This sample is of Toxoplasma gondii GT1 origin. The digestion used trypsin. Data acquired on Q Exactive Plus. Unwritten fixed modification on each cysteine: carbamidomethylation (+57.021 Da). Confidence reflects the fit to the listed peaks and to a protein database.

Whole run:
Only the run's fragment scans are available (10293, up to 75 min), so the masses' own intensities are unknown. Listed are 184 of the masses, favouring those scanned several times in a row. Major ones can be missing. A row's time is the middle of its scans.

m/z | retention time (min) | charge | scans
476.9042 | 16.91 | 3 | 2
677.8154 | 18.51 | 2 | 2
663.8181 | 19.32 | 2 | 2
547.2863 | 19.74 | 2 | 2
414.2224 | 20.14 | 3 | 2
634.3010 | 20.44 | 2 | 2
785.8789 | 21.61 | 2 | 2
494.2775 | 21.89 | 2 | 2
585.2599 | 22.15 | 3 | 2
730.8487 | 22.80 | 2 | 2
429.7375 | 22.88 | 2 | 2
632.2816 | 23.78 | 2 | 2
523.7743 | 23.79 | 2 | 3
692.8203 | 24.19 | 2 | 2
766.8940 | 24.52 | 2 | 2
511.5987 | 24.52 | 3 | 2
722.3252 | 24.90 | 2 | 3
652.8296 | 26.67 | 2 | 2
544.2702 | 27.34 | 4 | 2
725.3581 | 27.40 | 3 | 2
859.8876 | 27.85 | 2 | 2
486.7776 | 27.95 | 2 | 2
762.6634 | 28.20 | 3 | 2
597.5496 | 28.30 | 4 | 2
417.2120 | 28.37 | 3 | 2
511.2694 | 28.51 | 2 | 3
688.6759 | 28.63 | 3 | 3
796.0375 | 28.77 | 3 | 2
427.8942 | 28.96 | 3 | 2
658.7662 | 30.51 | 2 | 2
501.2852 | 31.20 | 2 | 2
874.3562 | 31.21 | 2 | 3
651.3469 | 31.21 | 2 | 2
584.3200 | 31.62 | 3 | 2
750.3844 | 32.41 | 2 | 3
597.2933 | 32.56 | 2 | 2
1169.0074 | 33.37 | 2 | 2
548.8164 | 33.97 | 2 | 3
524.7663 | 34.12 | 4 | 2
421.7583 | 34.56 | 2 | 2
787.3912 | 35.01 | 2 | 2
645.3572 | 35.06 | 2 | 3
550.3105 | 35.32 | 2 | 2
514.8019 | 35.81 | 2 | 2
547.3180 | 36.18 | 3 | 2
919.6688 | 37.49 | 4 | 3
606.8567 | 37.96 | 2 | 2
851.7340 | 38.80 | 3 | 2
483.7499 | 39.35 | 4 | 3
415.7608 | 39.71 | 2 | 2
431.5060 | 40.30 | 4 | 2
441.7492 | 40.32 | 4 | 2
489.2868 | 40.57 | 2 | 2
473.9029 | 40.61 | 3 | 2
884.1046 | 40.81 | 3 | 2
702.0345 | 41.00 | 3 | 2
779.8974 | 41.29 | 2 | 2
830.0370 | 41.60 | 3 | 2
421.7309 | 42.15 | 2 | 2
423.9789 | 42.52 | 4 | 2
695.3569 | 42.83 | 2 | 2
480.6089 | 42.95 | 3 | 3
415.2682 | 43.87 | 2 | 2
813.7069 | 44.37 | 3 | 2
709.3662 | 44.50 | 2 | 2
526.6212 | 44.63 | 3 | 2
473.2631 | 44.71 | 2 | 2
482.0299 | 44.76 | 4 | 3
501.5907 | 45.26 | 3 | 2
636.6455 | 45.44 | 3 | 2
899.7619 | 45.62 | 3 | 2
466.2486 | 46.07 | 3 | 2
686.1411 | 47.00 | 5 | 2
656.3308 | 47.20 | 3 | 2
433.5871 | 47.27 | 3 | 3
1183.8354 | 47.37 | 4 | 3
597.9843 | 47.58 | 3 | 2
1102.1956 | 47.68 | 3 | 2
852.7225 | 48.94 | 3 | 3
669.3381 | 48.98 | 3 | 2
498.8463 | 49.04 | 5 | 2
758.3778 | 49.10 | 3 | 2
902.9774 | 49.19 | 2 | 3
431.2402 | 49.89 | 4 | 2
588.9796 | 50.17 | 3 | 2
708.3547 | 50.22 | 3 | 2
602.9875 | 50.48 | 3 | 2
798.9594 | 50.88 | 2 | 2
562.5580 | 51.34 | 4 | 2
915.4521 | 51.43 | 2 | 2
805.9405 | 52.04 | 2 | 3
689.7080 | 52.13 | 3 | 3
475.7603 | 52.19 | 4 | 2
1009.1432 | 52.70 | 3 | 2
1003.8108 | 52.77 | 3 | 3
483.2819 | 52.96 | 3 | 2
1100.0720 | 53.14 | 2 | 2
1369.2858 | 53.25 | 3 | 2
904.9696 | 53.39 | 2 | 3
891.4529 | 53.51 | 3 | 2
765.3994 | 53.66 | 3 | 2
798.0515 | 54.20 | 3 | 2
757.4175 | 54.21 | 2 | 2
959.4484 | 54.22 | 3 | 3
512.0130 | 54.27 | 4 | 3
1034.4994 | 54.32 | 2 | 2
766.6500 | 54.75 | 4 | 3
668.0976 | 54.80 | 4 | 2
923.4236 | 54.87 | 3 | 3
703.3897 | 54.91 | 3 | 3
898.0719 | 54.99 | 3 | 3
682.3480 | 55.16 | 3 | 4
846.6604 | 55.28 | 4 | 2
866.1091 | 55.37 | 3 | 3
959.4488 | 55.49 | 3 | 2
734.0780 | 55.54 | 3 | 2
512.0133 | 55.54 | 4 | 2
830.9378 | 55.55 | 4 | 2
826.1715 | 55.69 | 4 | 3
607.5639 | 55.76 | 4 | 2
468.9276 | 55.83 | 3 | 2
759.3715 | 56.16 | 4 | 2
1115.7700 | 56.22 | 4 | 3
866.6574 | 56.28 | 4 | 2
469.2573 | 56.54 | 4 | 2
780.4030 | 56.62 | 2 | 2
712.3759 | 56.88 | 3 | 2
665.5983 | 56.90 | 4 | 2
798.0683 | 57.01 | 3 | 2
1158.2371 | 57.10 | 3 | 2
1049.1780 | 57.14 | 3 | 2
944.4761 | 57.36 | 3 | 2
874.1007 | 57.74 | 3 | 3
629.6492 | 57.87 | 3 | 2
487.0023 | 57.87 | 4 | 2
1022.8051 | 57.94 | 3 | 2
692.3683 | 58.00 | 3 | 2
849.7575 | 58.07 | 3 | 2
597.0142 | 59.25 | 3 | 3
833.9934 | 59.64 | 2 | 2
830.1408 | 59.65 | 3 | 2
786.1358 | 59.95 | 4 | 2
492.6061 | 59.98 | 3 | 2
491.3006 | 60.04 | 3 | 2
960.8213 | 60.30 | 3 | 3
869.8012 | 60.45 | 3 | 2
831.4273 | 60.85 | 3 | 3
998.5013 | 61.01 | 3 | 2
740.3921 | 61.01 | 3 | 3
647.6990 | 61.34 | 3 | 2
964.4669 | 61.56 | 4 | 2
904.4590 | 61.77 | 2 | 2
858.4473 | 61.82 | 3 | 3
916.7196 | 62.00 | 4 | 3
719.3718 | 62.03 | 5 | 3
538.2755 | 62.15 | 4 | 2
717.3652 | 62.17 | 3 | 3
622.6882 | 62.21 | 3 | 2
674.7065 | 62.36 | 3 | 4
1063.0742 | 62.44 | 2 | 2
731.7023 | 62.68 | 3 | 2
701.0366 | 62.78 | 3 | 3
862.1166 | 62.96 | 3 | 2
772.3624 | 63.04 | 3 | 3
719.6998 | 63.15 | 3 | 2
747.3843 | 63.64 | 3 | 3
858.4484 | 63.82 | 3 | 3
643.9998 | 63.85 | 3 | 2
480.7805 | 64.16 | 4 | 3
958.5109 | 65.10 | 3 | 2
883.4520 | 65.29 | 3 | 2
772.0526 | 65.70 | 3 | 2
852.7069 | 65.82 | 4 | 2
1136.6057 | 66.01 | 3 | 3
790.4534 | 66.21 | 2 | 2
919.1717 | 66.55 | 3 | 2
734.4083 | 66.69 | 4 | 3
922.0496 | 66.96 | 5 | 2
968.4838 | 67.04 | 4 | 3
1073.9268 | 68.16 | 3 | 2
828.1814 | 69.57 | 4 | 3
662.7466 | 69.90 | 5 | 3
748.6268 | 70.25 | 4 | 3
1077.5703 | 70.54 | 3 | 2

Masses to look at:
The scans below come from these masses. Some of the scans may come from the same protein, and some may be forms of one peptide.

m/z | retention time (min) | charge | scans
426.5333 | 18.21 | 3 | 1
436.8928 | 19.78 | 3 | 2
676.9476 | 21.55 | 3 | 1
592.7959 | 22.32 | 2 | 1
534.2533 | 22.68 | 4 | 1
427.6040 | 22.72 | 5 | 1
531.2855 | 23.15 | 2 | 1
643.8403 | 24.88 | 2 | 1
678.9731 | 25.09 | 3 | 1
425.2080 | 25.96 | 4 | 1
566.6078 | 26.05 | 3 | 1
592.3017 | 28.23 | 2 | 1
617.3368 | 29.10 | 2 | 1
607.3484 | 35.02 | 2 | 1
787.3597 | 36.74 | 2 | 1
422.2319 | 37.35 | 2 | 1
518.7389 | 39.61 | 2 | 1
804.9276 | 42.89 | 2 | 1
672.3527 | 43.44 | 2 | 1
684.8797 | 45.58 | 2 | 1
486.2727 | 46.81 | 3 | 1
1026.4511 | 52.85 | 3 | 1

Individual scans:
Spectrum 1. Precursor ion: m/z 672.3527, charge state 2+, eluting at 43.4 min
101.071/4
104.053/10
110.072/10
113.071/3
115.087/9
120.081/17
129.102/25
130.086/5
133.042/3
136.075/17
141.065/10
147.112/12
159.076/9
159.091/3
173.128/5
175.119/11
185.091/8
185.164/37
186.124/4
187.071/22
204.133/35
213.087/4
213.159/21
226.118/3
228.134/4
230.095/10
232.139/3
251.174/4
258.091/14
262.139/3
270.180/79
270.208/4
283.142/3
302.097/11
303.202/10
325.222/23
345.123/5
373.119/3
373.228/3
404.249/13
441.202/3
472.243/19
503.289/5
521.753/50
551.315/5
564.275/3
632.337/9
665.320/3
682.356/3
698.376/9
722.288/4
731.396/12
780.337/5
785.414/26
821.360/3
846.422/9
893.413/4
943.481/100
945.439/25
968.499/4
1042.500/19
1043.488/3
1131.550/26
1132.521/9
Ion assignments: y9 at 943.48 | b3 at 270.18 | a2 at 185.16 | y11 at 1131.55 | b2 at 213.16 | y9²⁺ at 472.24 | y7 at 731.40 | y1 at 175.12 | Imm-M at 104.05 | y6 at 632.34 | y8 at 846.42 | int PD-CO at 185.09 | y5 at 503.29 | int PD at 213.09 | int AVG at 228.13 | y2 at 232.14
Likeliest peptide: VLGMPDVETAVGR (confidence 99%)
From: Calcium-dependent protein kinase 1 (TGGT1_206590, S7W2U0)
Probably mixed in: ADDPCSFFTVGK (2+, m/z 672.30): y1 at 147.11 | b2 at 187.07 | y2 at 204.13 | b3 at 302.10 | y3 at 303.20 | y4 at 404.25 | y5 at 551.32 | y7 at 785.41 | y9 at 1042.50

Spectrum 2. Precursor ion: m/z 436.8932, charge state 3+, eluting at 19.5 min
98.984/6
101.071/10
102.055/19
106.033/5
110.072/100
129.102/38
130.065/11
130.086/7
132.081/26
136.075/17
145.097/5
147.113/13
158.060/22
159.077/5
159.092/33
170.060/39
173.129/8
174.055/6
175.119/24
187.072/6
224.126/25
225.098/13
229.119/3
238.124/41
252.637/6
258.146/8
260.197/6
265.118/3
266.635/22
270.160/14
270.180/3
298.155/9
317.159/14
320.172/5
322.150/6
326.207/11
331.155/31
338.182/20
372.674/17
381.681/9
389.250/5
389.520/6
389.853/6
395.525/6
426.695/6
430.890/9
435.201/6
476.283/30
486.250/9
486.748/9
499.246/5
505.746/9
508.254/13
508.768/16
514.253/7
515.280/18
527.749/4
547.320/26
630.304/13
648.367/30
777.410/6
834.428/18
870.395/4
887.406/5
Ion assignments: Imm-H at 110.07 | b4²⁺ at 238.12 | b6²⁺ at 331.16 | y4 at 476.28 | y6 at 648.37 | y5 at 547.32 | y1 at 175.12 | b5²⁺ at 266.64 | b3 at 338.18 | Imm-E at 102.06 | y8 at 834.43 | b7-H2O²⁺ at 372.67 | b2 at 225.10 | p-H2O³⁺ at 430.89 | y9²⁺ 13C at 486.75 | y9²⁺ at 486.25 | b7²⁺ at 381.68 | b5-H2O at 514.25 | b6-H2O²⁺ at 322.15 | y7 at 777.41 | int GE at 187.07 | y3 at 389.25 | b3-H2O at 320.17 | int AS at 159.08 | b4-H2O²⁺ at 229.12
Likeliest peptide: HSIHGETASTIR (confidence 99%)
From: Hexokinase (HXK, Q969A8)

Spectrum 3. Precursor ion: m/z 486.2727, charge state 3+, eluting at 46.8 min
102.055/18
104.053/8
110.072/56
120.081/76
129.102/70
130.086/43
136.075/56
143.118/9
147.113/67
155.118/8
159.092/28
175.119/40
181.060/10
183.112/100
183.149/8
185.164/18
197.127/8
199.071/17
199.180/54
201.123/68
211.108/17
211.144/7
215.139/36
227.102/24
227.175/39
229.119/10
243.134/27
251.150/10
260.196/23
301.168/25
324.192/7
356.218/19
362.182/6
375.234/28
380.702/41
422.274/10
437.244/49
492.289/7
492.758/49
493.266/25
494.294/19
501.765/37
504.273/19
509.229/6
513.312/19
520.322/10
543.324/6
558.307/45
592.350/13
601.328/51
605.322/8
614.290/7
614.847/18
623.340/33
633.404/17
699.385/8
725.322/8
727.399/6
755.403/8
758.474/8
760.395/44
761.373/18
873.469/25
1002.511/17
Ion assignments: Imm-F at 120.08 | y1-H2O at 129.10 | a2 at 201.12 | y1 at 147.11 | Imm-H at 110.07 | int LL-CO at 199.18 | y8-H2O²⁺ at 492.76 | y7²⁺ at 437.24 | y9²⁺ at 558.31 | y6 at 760.40 | y1-NH3 at 130.09 | y6²⁺ at 380.70 | int LL at 227.18 | y8²⁺ at 501.77 | int LE-CO at 215.14 | y5 at 623.34 | int LE at 243.13 | y7 at 873.47 | y2 at 260.20 | y4 at 494.29 | int LLE at 356.22 | a1 at 102.06 | y10²⁺ at 614.85 | b2-H2O at 211.11 | y8 at 1002.51 | b2 at 229.12 | int LH at 251.15 | y5-H2O at 605.32 | b3-H2O at 324.19
Likeliest peptide: EVLLELHESFLK (confidence 99%)
From: Hexokinase (HXK, Q969A8)

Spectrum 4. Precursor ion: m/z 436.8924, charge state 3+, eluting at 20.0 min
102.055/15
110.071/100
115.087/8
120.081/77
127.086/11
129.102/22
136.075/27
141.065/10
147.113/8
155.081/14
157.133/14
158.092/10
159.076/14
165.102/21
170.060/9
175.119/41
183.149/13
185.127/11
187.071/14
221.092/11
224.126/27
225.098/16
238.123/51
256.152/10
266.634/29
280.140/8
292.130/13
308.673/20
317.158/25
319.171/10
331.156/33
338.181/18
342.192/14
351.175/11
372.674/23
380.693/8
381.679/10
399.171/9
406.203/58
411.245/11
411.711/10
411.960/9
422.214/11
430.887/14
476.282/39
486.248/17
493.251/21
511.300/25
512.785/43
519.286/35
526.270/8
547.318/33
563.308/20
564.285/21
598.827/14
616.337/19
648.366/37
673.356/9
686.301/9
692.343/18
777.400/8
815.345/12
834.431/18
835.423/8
Same precursor as scan 2. The peaks in common include scan 2's b6²⁺, b7²⁺, y1, y4, y5, y6, y8 and y9²⁺.
Ion assignments: Imm-H at 110.07 | b4²⁺ at 238.12 | y1 at 175.12 | y4 at 476.28 | y6 at 648.37 | y5 at 547.32 | b6²⁺ at 331.16 | b5²⁺ at 266.63 | b7-H2O²⁺ at 372.67 | y8 at 834.43 | b3 at 338.18 | y9²⁺ at 486.25 | b2 at 225.10 | Imm-E at 102.06 | p-H2O³⁺ at 430.89 | b7²⁺ at 381.68 | y1-NH3 at 158.09 | y7-NH3²⁺ at 380.69
Likeliest peptide: HSIHGETASTIR (confidence 99%)
From: Hexokinase (HXK, Q969A8)

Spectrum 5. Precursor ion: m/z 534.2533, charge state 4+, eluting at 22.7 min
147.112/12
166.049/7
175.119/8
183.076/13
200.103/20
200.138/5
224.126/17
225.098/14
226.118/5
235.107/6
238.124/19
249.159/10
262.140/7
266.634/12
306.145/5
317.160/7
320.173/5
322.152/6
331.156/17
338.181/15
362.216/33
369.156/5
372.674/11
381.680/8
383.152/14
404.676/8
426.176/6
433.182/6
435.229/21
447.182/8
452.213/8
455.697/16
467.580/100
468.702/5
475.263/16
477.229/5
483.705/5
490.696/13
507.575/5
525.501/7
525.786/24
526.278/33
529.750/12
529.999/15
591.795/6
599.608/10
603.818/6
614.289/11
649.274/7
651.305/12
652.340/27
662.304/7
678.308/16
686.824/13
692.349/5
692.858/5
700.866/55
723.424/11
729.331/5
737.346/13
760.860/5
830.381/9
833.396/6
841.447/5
Compared with scan 2, this peptide measures about 825.33 Da heavier. The peaks in common include scan 2's b2, b3, b4²⁺, b5²⁺, b6²⁺ and b7²⁺.
Ion assignments: b4²⁺ at 238.12 | b6²⁺ at 331.16 | y12-NH3²⁺ at 678.31 | p-NH3⁴⁺ at 530.00 | b3 at 338.18 | b2 at 225.10 | y13²⁺ at 737.35 | y12²⁺ at 686.82 | y1 at 147.11 | b5²⁺ at 266.63 | p-H2O⁴⁺ at 529.75 | y11²⁺ at 651.31 | y5 at 614.29 | b7-H2O²⁺ at 372.67 | y16³⁺ at 599.61 | y15²⁺ at 830.38 | b7²⁺ at 381.68 | y2 at 262.14 | b8 at 833.40 | b6-H2O²⁺ at 322.15 | b14²⁺ at 760.86 | y4 at 477.23 | b3-H2O at 320.17 | b14³⁺ at 507.58
Likeliest peptide: HSIHGETASTIRDDHSQDK (confidence 99%)
From: Hexokinase (HXK, Q969A8)

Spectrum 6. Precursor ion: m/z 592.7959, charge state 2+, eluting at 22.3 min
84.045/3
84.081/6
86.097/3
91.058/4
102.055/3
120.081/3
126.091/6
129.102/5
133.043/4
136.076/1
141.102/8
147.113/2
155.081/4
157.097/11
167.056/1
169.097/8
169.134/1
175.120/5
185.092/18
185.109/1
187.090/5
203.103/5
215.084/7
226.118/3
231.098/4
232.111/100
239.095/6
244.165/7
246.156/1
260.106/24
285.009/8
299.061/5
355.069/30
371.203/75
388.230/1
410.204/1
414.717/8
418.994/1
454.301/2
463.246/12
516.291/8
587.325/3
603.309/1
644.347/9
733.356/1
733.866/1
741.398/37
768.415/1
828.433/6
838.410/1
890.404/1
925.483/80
Ion assignments: a2 at 232.11 | y11 at 925.48 | y9²⁺ at 371.20 | y9 at 741.40 | b2 at 260.11 | int PS at 185.09 | y11²⁺ at 463.25 | int PS-CO at 157.10 | y8 at 644.35 | y10²⁺ at 414.72 | y6 at 516.29 | y10 at 828.43 | y1 at 175.12 | int PG at 155.08 | a1 at 133.04 | y7 at 587.33 | int PGA at 226.12 | y4 at 388.23 | int PSPGA at 410.20 | y2 at 246.16
Likeliest peptide: CVPSPGAGAAAAR (confidence 99%)
From: Calcium-dependent protein kinase 1 (TGGT1_206590, S7W2U0)

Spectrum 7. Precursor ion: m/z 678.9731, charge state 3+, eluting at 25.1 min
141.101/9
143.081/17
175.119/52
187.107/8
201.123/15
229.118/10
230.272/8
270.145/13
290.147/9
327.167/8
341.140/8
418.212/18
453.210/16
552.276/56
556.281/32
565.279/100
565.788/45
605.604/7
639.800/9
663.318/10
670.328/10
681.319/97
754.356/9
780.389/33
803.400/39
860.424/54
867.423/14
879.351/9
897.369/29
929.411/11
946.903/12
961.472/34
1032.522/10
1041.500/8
Ion assignments: y5 at 681.32 | y4 at 552.28 | y1 at 175.12 | y6 at 780.39 | b10 at 897.37 | b2 at 143.08 | y3 at 453.21 | int VE-CO at 201.12 | y7 at 867.42 | y5-H2O at 663.32 | int VE at 229.12 | b10-H2O at 879.35 | y2 at 290.15 | y9 at 1041.50 | int SV at 187.11
Likeliest peptide: AAAEGEHGSSPSSSVEVYDR (confidence 99%)
From: Adaptin n terminal region domain-containing protein (TGGT1_309370, S7W7P4)

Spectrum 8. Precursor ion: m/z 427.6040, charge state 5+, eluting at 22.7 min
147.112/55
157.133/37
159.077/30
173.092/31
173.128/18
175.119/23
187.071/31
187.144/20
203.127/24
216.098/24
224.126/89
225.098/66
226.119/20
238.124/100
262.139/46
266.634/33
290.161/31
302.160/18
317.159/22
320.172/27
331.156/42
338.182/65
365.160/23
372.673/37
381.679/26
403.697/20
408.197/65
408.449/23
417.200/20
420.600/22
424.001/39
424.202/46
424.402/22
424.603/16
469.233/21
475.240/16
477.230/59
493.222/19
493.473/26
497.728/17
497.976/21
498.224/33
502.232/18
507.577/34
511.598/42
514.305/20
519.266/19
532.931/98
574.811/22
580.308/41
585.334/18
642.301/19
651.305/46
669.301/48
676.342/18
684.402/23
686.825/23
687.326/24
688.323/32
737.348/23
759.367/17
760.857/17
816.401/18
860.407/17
The same neutral mass as scan 5, in a different charge state and at about the same time. Recurring here: that scan's b14²⁺, b14³⁺, y1, y2, y4, y11²⁺, y12²⁺ and y13²⁺.
Ion assignments: b4²⁺ at 238.12 | b2 at 225.10 | b3 at 338.18 | b8-H2O²⁺ at 408.20 | y4 at 477.23 | y1 at 147.11 | y11²⁺ at 651.31 | p-NH3⁵⁺ at 424.20 | y2 at 262.14 | b6²⁺ at 331.16 | p-H2O⁵⁺ at 424.00 | b7-H2O²⁺ at 372.67 | b14³⁺ at 507.58 | b5²⁺ at 266.63 | int GE at 187.07 | int TA at 173.09 | int AS at 159.08 | b3-H2O at 320.17 | b7²⁺ at 381.68 | y12²⁺ 13C at 687.33 | int SQ at 216.10 | y6²⁺ at 365.16 | y12²⁺ at 686.83 | y13²⁺ at 737.35 | p-NH3⁵⁺ 13C at 424.40 | b13³⁺ at 469.23 | b8²⁺ at 417.20 | y11-H2O²⁺ at 642.30 | b10-H2O²⁺ at 502.23 | b14²⁺ at 760.86 | b4 at 475.24 | p-NH3⁵⁺ 13C2 at 424.60
Likeliest peptide: HSIHGETASTIRDDHSQDK (confidence 99%)
From: Hexokinase (HXK, Q969A8)

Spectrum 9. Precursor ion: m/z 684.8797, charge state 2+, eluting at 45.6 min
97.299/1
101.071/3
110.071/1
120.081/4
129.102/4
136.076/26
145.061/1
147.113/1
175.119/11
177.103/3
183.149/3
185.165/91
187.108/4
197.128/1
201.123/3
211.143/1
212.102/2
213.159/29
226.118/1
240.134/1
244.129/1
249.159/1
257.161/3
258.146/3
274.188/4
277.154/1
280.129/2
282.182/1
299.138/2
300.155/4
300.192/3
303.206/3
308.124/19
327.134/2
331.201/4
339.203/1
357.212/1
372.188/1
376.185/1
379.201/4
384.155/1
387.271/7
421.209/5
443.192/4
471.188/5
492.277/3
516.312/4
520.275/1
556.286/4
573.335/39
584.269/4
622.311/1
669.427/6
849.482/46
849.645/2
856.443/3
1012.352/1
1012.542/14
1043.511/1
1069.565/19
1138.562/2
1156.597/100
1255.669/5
Ion assignments: y10 at 1156.60 | a2 at 185.17 | y7 at 849.48 | y5 at 573.34 | b2 at 213.16 | Imm-Y at 136.08 | int SGY at 308.12 | y9 at 1069.57 | y8 at 1012.54 | y1 at 175.12 | y3 at 387.27 | y11 at 1255.67 | int SGYY at 471.19 | y2 at 274.19 | int IGE at 300.16 | y4 at 516.31 | int VS at 187.11 | b3 at 300.19 | a5 at 492.28 | y2-NH3 at 257.16 | int YY at 327.13 | int YY-CO at 299.14 | int VSG-H2O at 226.12 | int GYY at 384.16 | int VSG at 244.13 | b4-H2O at 339.20 | int YI-CO at 249.16 | b3-H2O at 282.18 | int SG at 145.06 | int YI at 277.15 | b4 at 357.21 | b5 at 520.28
Likeliest peptide: LVSGYYIGEIVR (confidence 99%)
From: Hexokinase (HXK, Q969A8)

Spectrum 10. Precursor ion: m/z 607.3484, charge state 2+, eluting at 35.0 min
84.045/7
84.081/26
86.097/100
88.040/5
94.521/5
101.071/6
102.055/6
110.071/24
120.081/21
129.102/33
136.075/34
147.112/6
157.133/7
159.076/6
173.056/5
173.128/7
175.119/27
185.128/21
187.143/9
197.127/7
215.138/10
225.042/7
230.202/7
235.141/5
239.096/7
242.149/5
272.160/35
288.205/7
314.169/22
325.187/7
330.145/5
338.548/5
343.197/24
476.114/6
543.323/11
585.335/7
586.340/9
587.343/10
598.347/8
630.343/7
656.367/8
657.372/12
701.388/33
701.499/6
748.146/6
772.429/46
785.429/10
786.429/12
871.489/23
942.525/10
Ion assignments: Imm-L/I at 86.10 | y8 at 772.43 | b3 at 272.16 | y7 at 701.39 | y1 at 175.12 | b4 at 343.20 | y9 at 871.49 | int AL at 185.13 | y5 at 543.32 | y10 at 942.53 | p-H2O²⁺ at 598.35 | b4-H2O at 325.19 | int AL-CO at 157.13 | y2 at 288.21 | b2 at 159.08 | int AVA at 242.15
Likeliest peptide: SALAVAASPASLR (confidence 99%)
From: Adaptin n terminal region domain-containing protein (TGGT1_309370, S7W7P4)

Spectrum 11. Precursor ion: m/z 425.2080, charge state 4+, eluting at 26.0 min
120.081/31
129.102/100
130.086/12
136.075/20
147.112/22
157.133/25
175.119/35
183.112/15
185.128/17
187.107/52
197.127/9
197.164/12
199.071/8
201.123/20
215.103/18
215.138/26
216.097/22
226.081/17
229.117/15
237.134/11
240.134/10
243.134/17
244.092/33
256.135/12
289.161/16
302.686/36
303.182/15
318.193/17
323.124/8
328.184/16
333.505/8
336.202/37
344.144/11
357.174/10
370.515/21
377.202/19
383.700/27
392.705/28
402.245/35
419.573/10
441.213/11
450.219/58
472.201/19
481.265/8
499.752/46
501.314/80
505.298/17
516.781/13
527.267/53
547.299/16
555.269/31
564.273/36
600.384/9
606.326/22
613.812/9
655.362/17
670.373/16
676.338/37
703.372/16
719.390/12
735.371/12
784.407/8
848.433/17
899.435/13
Ion assignments: y7²⁺ at 450.22 | y4 at 527.27 | y8²⁺ at 499.75 | y9²⁺ at 564.27 | y1 at 175.12 | b2 at 244.09 | y9-H2O²⁺ at 555.27 | y6²⁺ at 392.71 | y6-H2O²⁺ at 383.70 | a2 at 216.10 | b4 at 472.20 | y5 at 655.36 | b2-H2O at 226.08 | y5²⁺ at 328.18 | y2 at 289.16 | y7 at 899.44 | y7-H2O²⁺ at 441.21 | int DVE at 344.14 | b3 at 357.17 | y10²⁺ at 613.81 | y6 at 784.41 | y8³⁺ at 333.51
Likeliest peptide: NEIDVEVDEKTHNR (confidence 99%)
From: Hexokinase (HXK, Q969A8)

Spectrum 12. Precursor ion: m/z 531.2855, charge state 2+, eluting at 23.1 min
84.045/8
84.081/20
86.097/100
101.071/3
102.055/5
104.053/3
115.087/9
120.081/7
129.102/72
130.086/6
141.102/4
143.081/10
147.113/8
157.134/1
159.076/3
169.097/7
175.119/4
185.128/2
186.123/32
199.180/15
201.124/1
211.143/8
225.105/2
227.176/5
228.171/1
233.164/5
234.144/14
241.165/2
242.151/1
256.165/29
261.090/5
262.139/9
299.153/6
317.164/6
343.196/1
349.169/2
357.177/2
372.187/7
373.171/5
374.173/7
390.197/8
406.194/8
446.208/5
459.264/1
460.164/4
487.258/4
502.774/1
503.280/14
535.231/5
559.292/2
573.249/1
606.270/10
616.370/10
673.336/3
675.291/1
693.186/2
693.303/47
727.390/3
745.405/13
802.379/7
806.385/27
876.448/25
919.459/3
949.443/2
Ion assignments: Imm-L/I at 86.10 | y1-H2O at 129.10 | b2 at 186.12 | y7 at 876.45 | Imm-K-NH3 at 84.08 | int II-CO at 199.18 | y4 at 503.28 | y6 at 745.41 | y5 at 616.37 | y2 at 262.14 | y1 at 147.11 | Imm-E-H2O at 84.05 | y3 at 390.20 | int MEI at 374.17 | b2-NH3 at 169.10 | y3-H2O at 372.19 | b3 at 317.16 | y1-NH3 at 130.09 | b3-H2O at 299.15 | y3-NH3 at 373.17 | int ME at 261.09 | b4 at 446.21 | Imm-E at 102.06 | int II at 227.18 | int MEII at 487.26 | Imm-Q at 101.07 | Imm-M at 104.05 | y6-H2O at 727.39 | b5 at 559.29 | int IQD at 357.18 | y8²⁺ at 502.77 | int IQ at 242.15
Likeliest peptide: GKMEIIQDK (confidence 99%)
From: Hexokinase (HXK, Q969A8)

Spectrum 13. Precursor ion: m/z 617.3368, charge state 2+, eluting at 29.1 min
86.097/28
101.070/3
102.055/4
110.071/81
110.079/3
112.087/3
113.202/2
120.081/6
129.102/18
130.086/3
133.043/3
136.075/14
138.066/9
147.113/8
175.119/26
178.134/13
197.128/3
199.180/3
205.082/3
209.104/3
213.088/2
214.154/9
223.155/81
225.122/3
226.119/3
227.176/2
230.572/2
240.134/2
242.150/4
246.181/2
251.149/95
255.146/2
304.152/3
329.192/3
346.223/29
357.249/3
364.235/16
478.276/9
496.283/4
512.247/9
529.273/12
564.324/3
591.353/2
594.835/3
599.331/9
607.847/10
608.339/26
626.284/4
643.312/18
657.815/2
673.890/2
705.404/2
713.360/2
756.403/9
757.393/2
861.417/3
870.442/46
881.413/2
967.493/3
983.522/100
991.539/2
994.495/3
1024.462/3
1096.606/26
Ion assignments: y8 at 983.52 | b2 at 251.15 | Imm-H at 110.07 | a2 at 223.16 | y7 at 870.44 | b3-H2O at 346.22 | Imm-L/I at 86.10 | y9 at 1096.61 | y1 at 175.12 | p-H2O²⁺ at 608.34 | y5 at 643.31 | b3 at 364.24 | y4 at 529.27 | y4-NH3 at 512.25 | b4 at 478.28 | y6 at 756.40 | Imm-E at 102.06 | y5-NH3 at 626.28 | Imm-R-NH3 at 112.09 | int PQ at 226.12 | Imm-Q at 101.07 | int LI-CO at 199.18 | b6 at 705.40 | b5 at 591.35 | int LI at 227.18
Likeliest peptide: HLININPQER (confidence 99%)
From: Calcium-dependent protein kinase 1 (TGGT1_206590, S7W2U0)

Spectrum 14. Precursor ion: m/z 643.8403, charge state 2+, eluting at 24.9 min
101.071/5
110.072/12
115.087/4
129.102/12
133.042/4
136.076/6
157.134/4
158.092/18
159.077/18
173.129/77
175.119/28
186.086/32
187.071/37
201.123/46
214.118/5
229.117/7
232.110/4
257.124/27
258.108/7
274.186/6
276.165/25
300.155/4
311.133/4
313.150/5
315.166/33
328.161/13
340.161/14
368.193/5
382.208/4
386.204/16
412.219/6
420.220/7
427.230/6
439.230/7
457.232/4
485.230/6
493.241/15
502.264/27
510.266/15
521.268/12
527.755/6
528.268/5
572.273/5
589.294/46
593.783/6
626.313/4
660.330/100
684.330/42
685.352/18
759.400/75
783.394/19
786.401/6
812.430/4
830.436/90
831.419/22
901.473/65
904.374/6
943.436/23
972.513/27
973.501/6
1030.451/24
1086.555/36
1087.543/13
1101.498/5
Ion assignments: y6 at 660.33 | y8 at 830.44 | a2 at 173.13 | y7 at 759.40 | y9 at 901.47 | y5 at 589.29 | b2 at 201.12 | y11 at 1086.56 | b3 at 315.17 | int NA at 186.09 | y1 at 175.12 | int NAA at 257.12 | y10 at 972.51 | y4 at 502.26 | y2 at 276.17 | int AS at 159.08 | y1-NH3 at 158.09 | b4 at 386.20 | b6-H2O at 510.27 | int NAAA at 328.16 | b5-H2O at 439.23 | y4-NH3 at 485.23 | int VN at 214.12 | b4-H2O at 368.19 | y8-H2O at 812.43
Likeliest peptide: TVNAAAVASPETR (confidence 99%)
From: Calcium-dependent protein kinase 1 (TGGT1_206590, S7W2U0)
Probably mixed in: DAASCVYTGTSR (2+, m/z 644.29): b2 at 187.07 | b3 at 258.11 | y4 at 420.22 | y5 at 521.27 | y6 at 684.33 | y7 at 783.39 | y10 at 1101.50

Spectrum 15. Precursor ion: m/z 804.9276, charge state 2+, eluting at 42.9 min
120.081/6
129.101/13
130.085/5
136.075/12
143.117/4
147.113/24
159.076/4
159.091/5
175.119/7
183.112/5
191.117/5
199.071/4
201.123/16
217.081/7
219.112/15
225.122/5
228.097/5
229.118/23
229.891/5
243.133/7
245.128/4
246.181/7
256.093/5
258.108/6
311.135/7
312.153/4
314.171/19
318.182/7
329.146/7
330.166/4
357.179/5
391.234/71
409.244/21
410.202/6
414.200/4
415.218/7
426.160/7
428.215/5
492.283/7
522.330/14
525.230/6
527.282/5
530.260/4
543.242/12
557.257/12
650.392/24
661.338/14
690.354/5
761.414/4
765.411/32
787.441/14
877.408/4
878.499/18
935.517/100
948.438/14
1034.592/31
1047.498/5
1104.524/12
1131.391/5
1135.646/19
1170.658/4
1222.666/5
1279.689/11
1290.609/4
Ion assignments: y9 at 935.52 | y3-H2O at 391.23 | y7 at 765.41 | y10 at 1034.59 | y6 at 650.39 | y1 at 147.11 | b2 at 229.12 | y3 at 409.24 | y8 at 878.50 | a2 at 201.12 | y4 at 522.33 | y1-H2O at 129.10 | Imm-Y at 136.08 | b6-H2O at 557.26 | y13 at 1279.69 | y2 at 246.18 | int DT at 217.08 | y1-NH3 at 130.09 | y12 at 1222.67 | int IDGA at 357.18 | b3 at 330.17 | b3-H2O at 312.15 | int DT-H2O at 199.07 | int TG at 159.08
Likeliest peptide: LDTGSTVGIDGALYVK (confidence 99%)
From: Hexokinase (HXK, Q969A8)
Probably mixed in: AFVWGVAESTDAAQR (2+, m/z 804.39): y1 at 175.12 | b2 at 219.11 | b3 at 318.18 | y9 at 948.44 | y11 at 1104.52 | y12 at 1290.61

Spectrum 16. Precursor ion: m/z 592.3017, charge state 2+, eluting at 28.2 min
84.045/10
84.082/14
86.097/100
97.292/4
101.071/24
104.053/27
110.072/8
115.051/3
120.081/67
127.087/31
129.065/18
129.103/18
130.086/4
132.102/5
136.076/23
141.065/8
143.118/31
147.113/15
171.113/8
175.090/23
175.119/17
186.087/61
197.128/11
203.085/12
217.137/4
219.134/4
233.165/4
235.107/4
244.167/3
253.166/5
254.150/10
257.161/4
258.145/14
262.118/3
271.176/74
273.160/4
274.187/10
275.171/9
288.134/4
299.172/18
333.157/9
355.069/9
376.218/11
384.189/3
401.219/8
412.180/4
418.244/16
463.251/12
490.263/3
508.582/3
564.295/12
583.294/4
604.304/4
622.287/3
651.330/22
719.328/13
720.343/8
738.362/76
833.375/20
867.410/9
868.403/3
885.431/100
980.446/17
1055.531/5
Ion assignments: y8 at 885.43 | Imm-L/I at 86.10 | y7 at 738.36 | a4 at 271.18 | Imm-F at 120.08 | b3 at 186.09 | int GL-CO at 143.12 | a2 at 101.07 | y6 at 651.33 | y1-H2O at 129.10 | b4 at 299.17 | b2 at 129.07 | y1 at 147.11 | Imm-K-NH3 at 84.08 | y2-NH3 at 258.15 | y4 at 463.25 | y5 at 564.30 | y3 at 376.22 | Imm-Q-NH3 at 84.05 | y2 at 275.17 | int GL at 171.11 | y10 at 1055.53 | y1-NH3 at 130.09 | int FS at 235.11 | y2-H2O at 257.16 | p-H2O²⁺ at 583.29 | y8-NH3 at 868.40
Likeliest peptide: GAGLFSSTSTQK (confidence 99%)
From: Calcium-dependent protein kinase 1 (TGGT1_206590, S7W2U0)
Probably mixed in: AMFNDNSEVR (2+, m/z 591.76): y1 at 175.12 | b2 at 203.09 | y2 at 274.19 | y4 at 490.26 | y5 at 604.30 | y6 at 719.33 | y7 at 833.38 | y8 at 980.45

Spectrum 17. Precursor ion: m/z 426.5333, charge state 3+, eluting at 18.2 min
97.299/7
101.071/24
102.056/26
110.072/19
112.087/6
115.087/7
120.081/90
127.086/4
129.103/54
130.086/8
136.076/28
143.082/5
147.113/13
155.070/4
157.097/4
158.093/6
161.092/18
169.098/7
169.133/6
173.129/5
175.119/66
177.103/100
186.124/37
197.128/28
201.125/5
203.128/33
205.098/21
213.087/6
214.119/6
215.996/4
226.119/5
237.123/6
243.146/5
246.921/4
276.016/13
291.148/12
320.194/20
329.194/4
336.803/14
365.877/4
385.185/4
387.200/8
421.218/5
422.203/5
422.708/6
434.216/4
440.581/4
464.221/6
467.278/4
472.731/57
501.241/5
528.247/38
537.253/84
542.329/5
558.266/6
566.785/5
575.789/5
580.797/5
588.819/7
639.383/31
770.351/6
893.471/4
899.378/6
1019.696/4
Ion assignments: a2 at 177.10 | Imm-F at 120.08 | y9²⁺ at 537.25 | y1 at 175.12 | y8²⁺ at 472.73 | y9-H2O²⁺ at 528.25 | Imm-E at 102.06 | b2 at 205.10 | y3 at 387.20 | int PD at 213.09 | y1-NH3 at 158.09 | Imm-R-NH3 at 112.09 | y8-NH3²⁺ at 464.22 | y4 at 501.24 | y7²⁺ at 422.20 | y6-NH3²⁺ at 385.19
Likeliest peptide: GFETGRENPDR (confidence 99%)
From: Hexokinase (HXK, Q969A8)

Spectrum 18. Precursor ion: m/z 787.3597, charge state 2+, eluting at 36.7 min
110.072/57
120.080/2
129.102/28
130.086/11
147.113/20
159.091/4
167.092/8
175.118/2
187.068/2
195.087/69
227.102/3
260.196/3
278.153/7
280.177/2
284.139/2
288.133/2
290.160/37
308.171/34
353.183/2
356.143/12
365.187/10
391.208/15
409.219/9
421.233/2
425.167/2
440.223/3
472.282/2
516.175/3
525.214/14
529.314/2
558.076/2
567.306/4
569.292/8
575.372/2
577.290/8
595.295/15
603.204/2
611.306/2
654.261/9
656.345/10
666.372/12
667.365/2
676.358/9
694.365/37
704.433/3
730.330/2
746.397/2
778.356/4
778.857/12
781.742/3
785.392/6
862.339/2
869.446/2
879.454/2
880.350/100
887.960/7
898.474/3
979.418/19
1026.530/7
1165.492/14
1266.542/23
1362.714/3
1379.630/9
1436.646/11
Ion assignments: y7 at 880.35 | b2 at 195.09 | Imm-H at 110.07 | b3-H2O at 290.16 | b6 at 694.37 | b3 at 308.17 | y1-H2O at 129.10 | y10 at 1266.54 | y1 at 147.11 | y8 at 979.42 | b4-H2O at 391.21 | b5 at 595.30 | y9 at 1165.49 | y4 at 525.21 | a6 at 666.37 | int PEE at 356.14 | y1-NH3 at 130.09 | y12 at 1436.65 | y3 at 365.19 | b4 at 409.22 | y5 at 654.26 | y11 at 1379.63 | b6-H2O at 676.36 | b5-H2O at 577.29 | a2 at 167.09 | y2 at 278.15 | Imm-W at 159.09 | p-H2O²⁺ at 778.36 | a5 at 567.31 | int PE at 227.10 | int PEEC at 516.18 | int PEECS at 603.20 | y7-H2O at 862.34 | a3 at 280.18 | int TW at 288.13
Likeliest peptide: HGITWVPEECSMK (confidence 99%)
From: Hexokinase (HXK, Q969A8)

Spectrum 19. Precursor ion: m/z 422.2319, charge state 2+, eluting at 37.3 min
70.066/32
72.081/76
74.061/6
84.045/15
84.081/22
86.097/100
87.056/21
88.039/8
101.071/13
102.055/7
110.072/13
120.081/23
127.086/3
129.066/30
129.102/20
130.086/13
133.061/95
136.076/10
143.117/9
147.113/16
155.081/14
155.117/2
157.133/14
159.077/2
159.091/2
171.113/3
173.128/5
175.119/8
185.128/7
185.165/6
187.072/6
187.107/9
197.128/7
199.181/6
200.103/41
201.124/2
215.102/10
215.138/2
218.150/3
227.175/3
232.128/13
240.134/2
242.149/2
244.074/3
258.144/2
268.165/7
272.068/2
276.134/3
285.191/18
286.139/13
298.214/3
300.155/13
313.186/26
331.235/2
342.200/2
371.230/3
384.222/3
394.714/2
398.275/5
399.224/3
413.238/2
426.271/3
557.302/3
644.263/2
Ion assignments: Imm-L/I at 86.10 | y1 at 133.06 | Imm-V at 72.08 | b3 at 200.10 | b2 at 129.07 | b4 at 313.19 | Imm-N at 87.06 | a4 at 285.19 | int AL-CO at 157.13 | y2 at 232.13 | int IAD at 300.16 | int ADV at 286.14 | a2 at 101.07 | y2-NH3 at 215.10 | Imm-D at 88.04 | int AL at 185.13 | int AD at 187.07 | int LI-CO at 199.18 | a5 at 398.28 | int LI at 227.18 | int IADV at 399.22 | b5 at 426.27 | int ALI at 298.21 | int LIAD at 413.24 | int AD-CO at 159.08
Likeliest peptide: GAALIADVN (confidence 99%)
From: Hexokinase (HXK, Q969A8)

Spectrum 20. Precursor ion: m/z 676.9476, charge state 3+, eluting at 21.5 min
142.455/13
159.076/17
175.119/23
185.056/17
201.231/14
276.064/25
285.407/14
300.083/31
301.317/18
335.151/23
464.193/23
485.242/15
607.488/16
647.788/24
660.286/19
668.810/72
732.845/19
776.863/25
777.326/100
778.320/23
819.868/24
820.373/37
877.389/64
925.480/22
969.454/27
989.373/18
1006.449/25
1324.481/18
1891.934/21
Ion assignments: y6 at 777.33 | y16²⁺ at 877.39 | y15²⁺ 13C at 820.37 | b2 at 276.06 | y8 at 1006.45 | y15²⁺ at 819.87 | y11²⁺ at 647.79 | y2 at 335.15 | y1 at 175.12 | y3 at 464.19 | y13²⁺ at 732.85
Likeliest peptide: DCDSSGLSNSTKPTDECR (confidence 99%)
From: START domain-containing protein (TGGT1_228130, S7UX91)

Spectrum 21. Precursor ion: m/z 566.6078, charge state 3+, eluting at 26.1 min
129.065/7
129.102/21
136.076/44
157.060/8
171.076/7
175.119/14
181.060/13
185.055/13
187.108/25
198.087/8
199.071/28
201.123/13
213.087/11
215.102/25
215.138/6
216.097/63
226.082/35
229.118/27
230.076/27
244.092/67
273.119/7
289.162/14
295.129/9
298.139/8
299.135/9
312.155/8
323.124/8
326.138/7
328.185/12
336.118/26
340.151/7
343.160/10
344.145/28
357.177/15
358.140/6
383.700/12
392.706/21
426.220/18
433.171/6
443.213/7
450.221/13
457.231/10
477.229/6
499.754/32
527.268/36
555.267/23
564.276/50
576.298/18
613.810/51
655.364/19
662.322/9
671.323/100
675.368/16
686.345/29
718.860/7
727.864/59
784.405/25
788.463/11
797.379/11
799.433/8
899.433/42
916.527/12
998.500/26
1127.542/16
Same neutral mass as scan 11, at another charge and at about the same time. Recurring here: scan 11's y5²⁺, y6, y6²⁺, y7, y7²⁺, y8²⁺, y9²⁺ and y10²⁺.
Ion assignments: y11²⁺ at 671.32 | b2 at 244.09 | a2 at 216.10 | y12²⁺ at 727.86 | y10²⁺ at 613.81 | y9²⁺ at 564.28 | y7 at 899.43 | y4 at 527.27 | b2-H2O at 226.08 | y8²⁺ at 499.75 | int DVE at 344.15 | int ID at 229.12 | y8 at 998.50 | y6 at 784.41 | int DV-CO at 187.11 | int DV at 215.10 | y9-H2O²⁺ at 555.27 | y6²⁺ at 392.71 | y5 at 655.36 | y3 at 426.22 | y9 at 1127.54 | b3 at 357.18 | y2 at 289.16 | y1 at 175.12 | y7²⁺ at 450.22 | int ID-CO at 201.12 | y6-H2O²⁺ at 383.70 | y5²⁺ at 328.19 | int EIDV at 457.23 | y11-H2O²⁺ at 662.32 | b3-NH3 at 340.15 | y12-H2O²⁺ at 718.86 | int DVEV at 443.21
Likeliest peptide: NEIDVEVDEKTHNR (confidence 99%)
From: Hexokinase (HXK, Q969A8)

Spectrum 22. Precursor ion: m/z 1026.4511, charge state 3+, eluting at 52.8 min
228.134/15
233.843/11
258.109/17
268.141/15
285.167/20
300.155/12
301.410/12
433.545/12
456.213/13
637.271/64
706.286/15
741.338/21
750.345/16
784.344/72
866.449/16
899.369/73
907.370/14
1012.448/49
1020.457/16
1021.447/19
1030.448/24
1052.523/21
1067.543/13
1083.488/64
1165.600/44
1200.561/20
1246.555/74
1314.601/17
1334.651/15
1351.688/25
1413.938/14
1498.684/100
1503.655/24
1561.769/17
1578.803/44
Ion assignments: y11 at 1246.56 | y8 at 899.37 | y7 at 784.34 | y10 at 1083.49 | y6 at 637.27 | y9 at 1012.45 | y14 at 1503.66 | b11-H2O at 1200.56 | int GAE at 258.11 | b9 at 1020.46 | int NL at 228.13 | b6 at 706.29 | b8 at 907.37 | int PTGAE at 456.21 | int AEV at 300.16
Likeliest peptide: MLDSCVSNLPTGAEVGEAYAIDFGGSTCR (confidence 90%)
From: Hexokinase (HXK, Q969A8)

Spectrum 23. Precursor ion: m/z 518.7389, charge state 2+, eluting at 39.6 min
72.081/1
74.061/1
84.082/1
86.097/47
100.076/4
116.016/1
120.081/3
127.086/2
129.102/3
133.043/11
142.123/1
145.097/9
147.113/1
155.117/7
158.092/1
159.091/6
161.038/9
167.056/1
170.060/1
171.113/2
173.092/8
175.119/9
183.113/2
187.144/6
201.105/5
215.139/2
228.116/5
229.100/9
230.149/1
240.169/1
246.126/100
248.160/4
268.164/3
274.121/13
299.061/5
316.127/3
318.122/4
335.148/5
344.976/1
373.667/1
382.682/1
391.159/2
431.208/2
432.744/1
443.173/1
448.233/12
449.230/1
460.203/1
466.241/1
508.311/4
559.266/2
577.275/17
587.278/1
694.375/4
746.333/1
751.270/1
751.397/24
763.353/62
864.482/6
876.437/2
Ion assignments: a2 at 246.13 | y5 at 763.35 | Imm-L/I at 86.10 | y4 at 577.28 | b2 at 274.12 | y3 at 448.23 | a1 at 133.04 | y1 at 175.12 | Imm-W at 159.09 | y2 at 335.15 | y2-NH3 at 318.12 | int WE at 316.13 | y6 at 876.44 | y4-H2O at 559.27 | y3-NH3 at 431.21 | y1-NH3 at 158.09 | y5-NH3²⁺ at 373.67 | b3 at 460.20 | y5-NH3 at 746.33
Likeliest peptide: CIWEICR (confidence 99%)
From: Hexokinase (HXK, Q969A8)

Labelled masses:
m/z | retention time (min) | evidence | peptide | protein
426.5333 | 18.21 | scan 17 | GFETGRENPDR | HXK
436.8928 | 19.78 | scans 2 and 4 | HSIHGETASTIR | HXK
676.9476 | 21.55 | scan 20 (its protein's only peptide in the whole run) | DCDSSGLSNSTKPTDECR | START domain-containing protein (S7UX91) (rests on one peptide)
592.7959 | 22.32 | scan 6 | CVPSPGAGAAAAR | Calcium-dependent protein kinase 1 (S7W2U0)
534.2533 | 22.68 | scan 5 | HSIHGETASTIRDDHSQDK | HXK
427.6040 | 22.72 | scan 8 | HSIHGETASTIRDDHSQDK | HXK
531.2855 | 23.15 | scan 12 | GKMEIIQDK | HXK
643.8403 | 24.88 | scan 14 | TVNAAAVASPETR | Calcium-dependent protein kinase 1 (S7W2U0)
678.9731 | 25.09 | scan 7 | AAAEGEHGSSPSSSVEVYDR | Adaptin n terminal region domain-containing protein (S7W7P4)
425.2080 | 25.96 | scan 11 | NEIDVEVDEKTHNR | HXK
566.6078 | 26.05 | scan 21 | NEIDVEVDEKTHNR | HXK
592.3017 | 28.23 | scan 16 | GAGLFSSTSTQK | Calcium-dependent protein kinase 1 (S7W2U0)
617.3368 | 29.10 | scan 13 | HLININPQER | Calcium-dependent protein kinase 1 (S7W2U0)
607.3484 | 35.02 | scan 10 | SALAVAASPASLR | Adaptin n terminal region domain-containing protein (S7W7P4)
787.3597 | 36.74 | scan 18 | HGITWVPEECSMK | HXK
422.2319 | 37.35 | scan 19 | GAALIADVN | HXK
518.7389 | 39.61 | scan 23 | CIWEICR | HXK
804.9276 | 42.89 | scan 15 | LDTGSTVGIDGALYVK | HXK
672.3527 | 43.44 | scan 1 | VLGMPDVETAVGR | Calcium-dependent protein kinase 1 (S7W2U0)
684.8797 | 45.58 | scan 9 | LVSGYYIGEIVR | HXK
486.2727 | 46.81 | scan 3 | EVLLELHESFLK | HXK
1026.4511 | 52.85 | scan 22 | MLDSCVSNLPTGAEVGEAYAIDFGGSTCR | HXK

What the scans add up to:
- Scans 1, 6, 13, 14 and 16: 5 peptides of Calcium-dependent protein kinase 1 (TGGT1_206590, S7W2U0). These scans cover residues 154-165, 215-227, 509-518, 674-686 and 730-742 of its 786 residues.
- Scans 2, 3, 4, 5, 8, 9, 11, 12, 15, 17, 18, 19, 21, 22 and 23: 12 peptides of Hexokinase (HXK, Q969A8). These scans cover residues 28-39, 51-92, 102-110, 188-198, 289-302, 310-321, 340-358, 380-386, 410-425 and 460-468 of its 468 residues.
- Scans 7 and 10: 2 peptides of Adaptin n terminal region domain-containing protein (TGGT1_309370, S7W7P4). These scans cover residues 495-507 and 755-774 of its 1355 residues.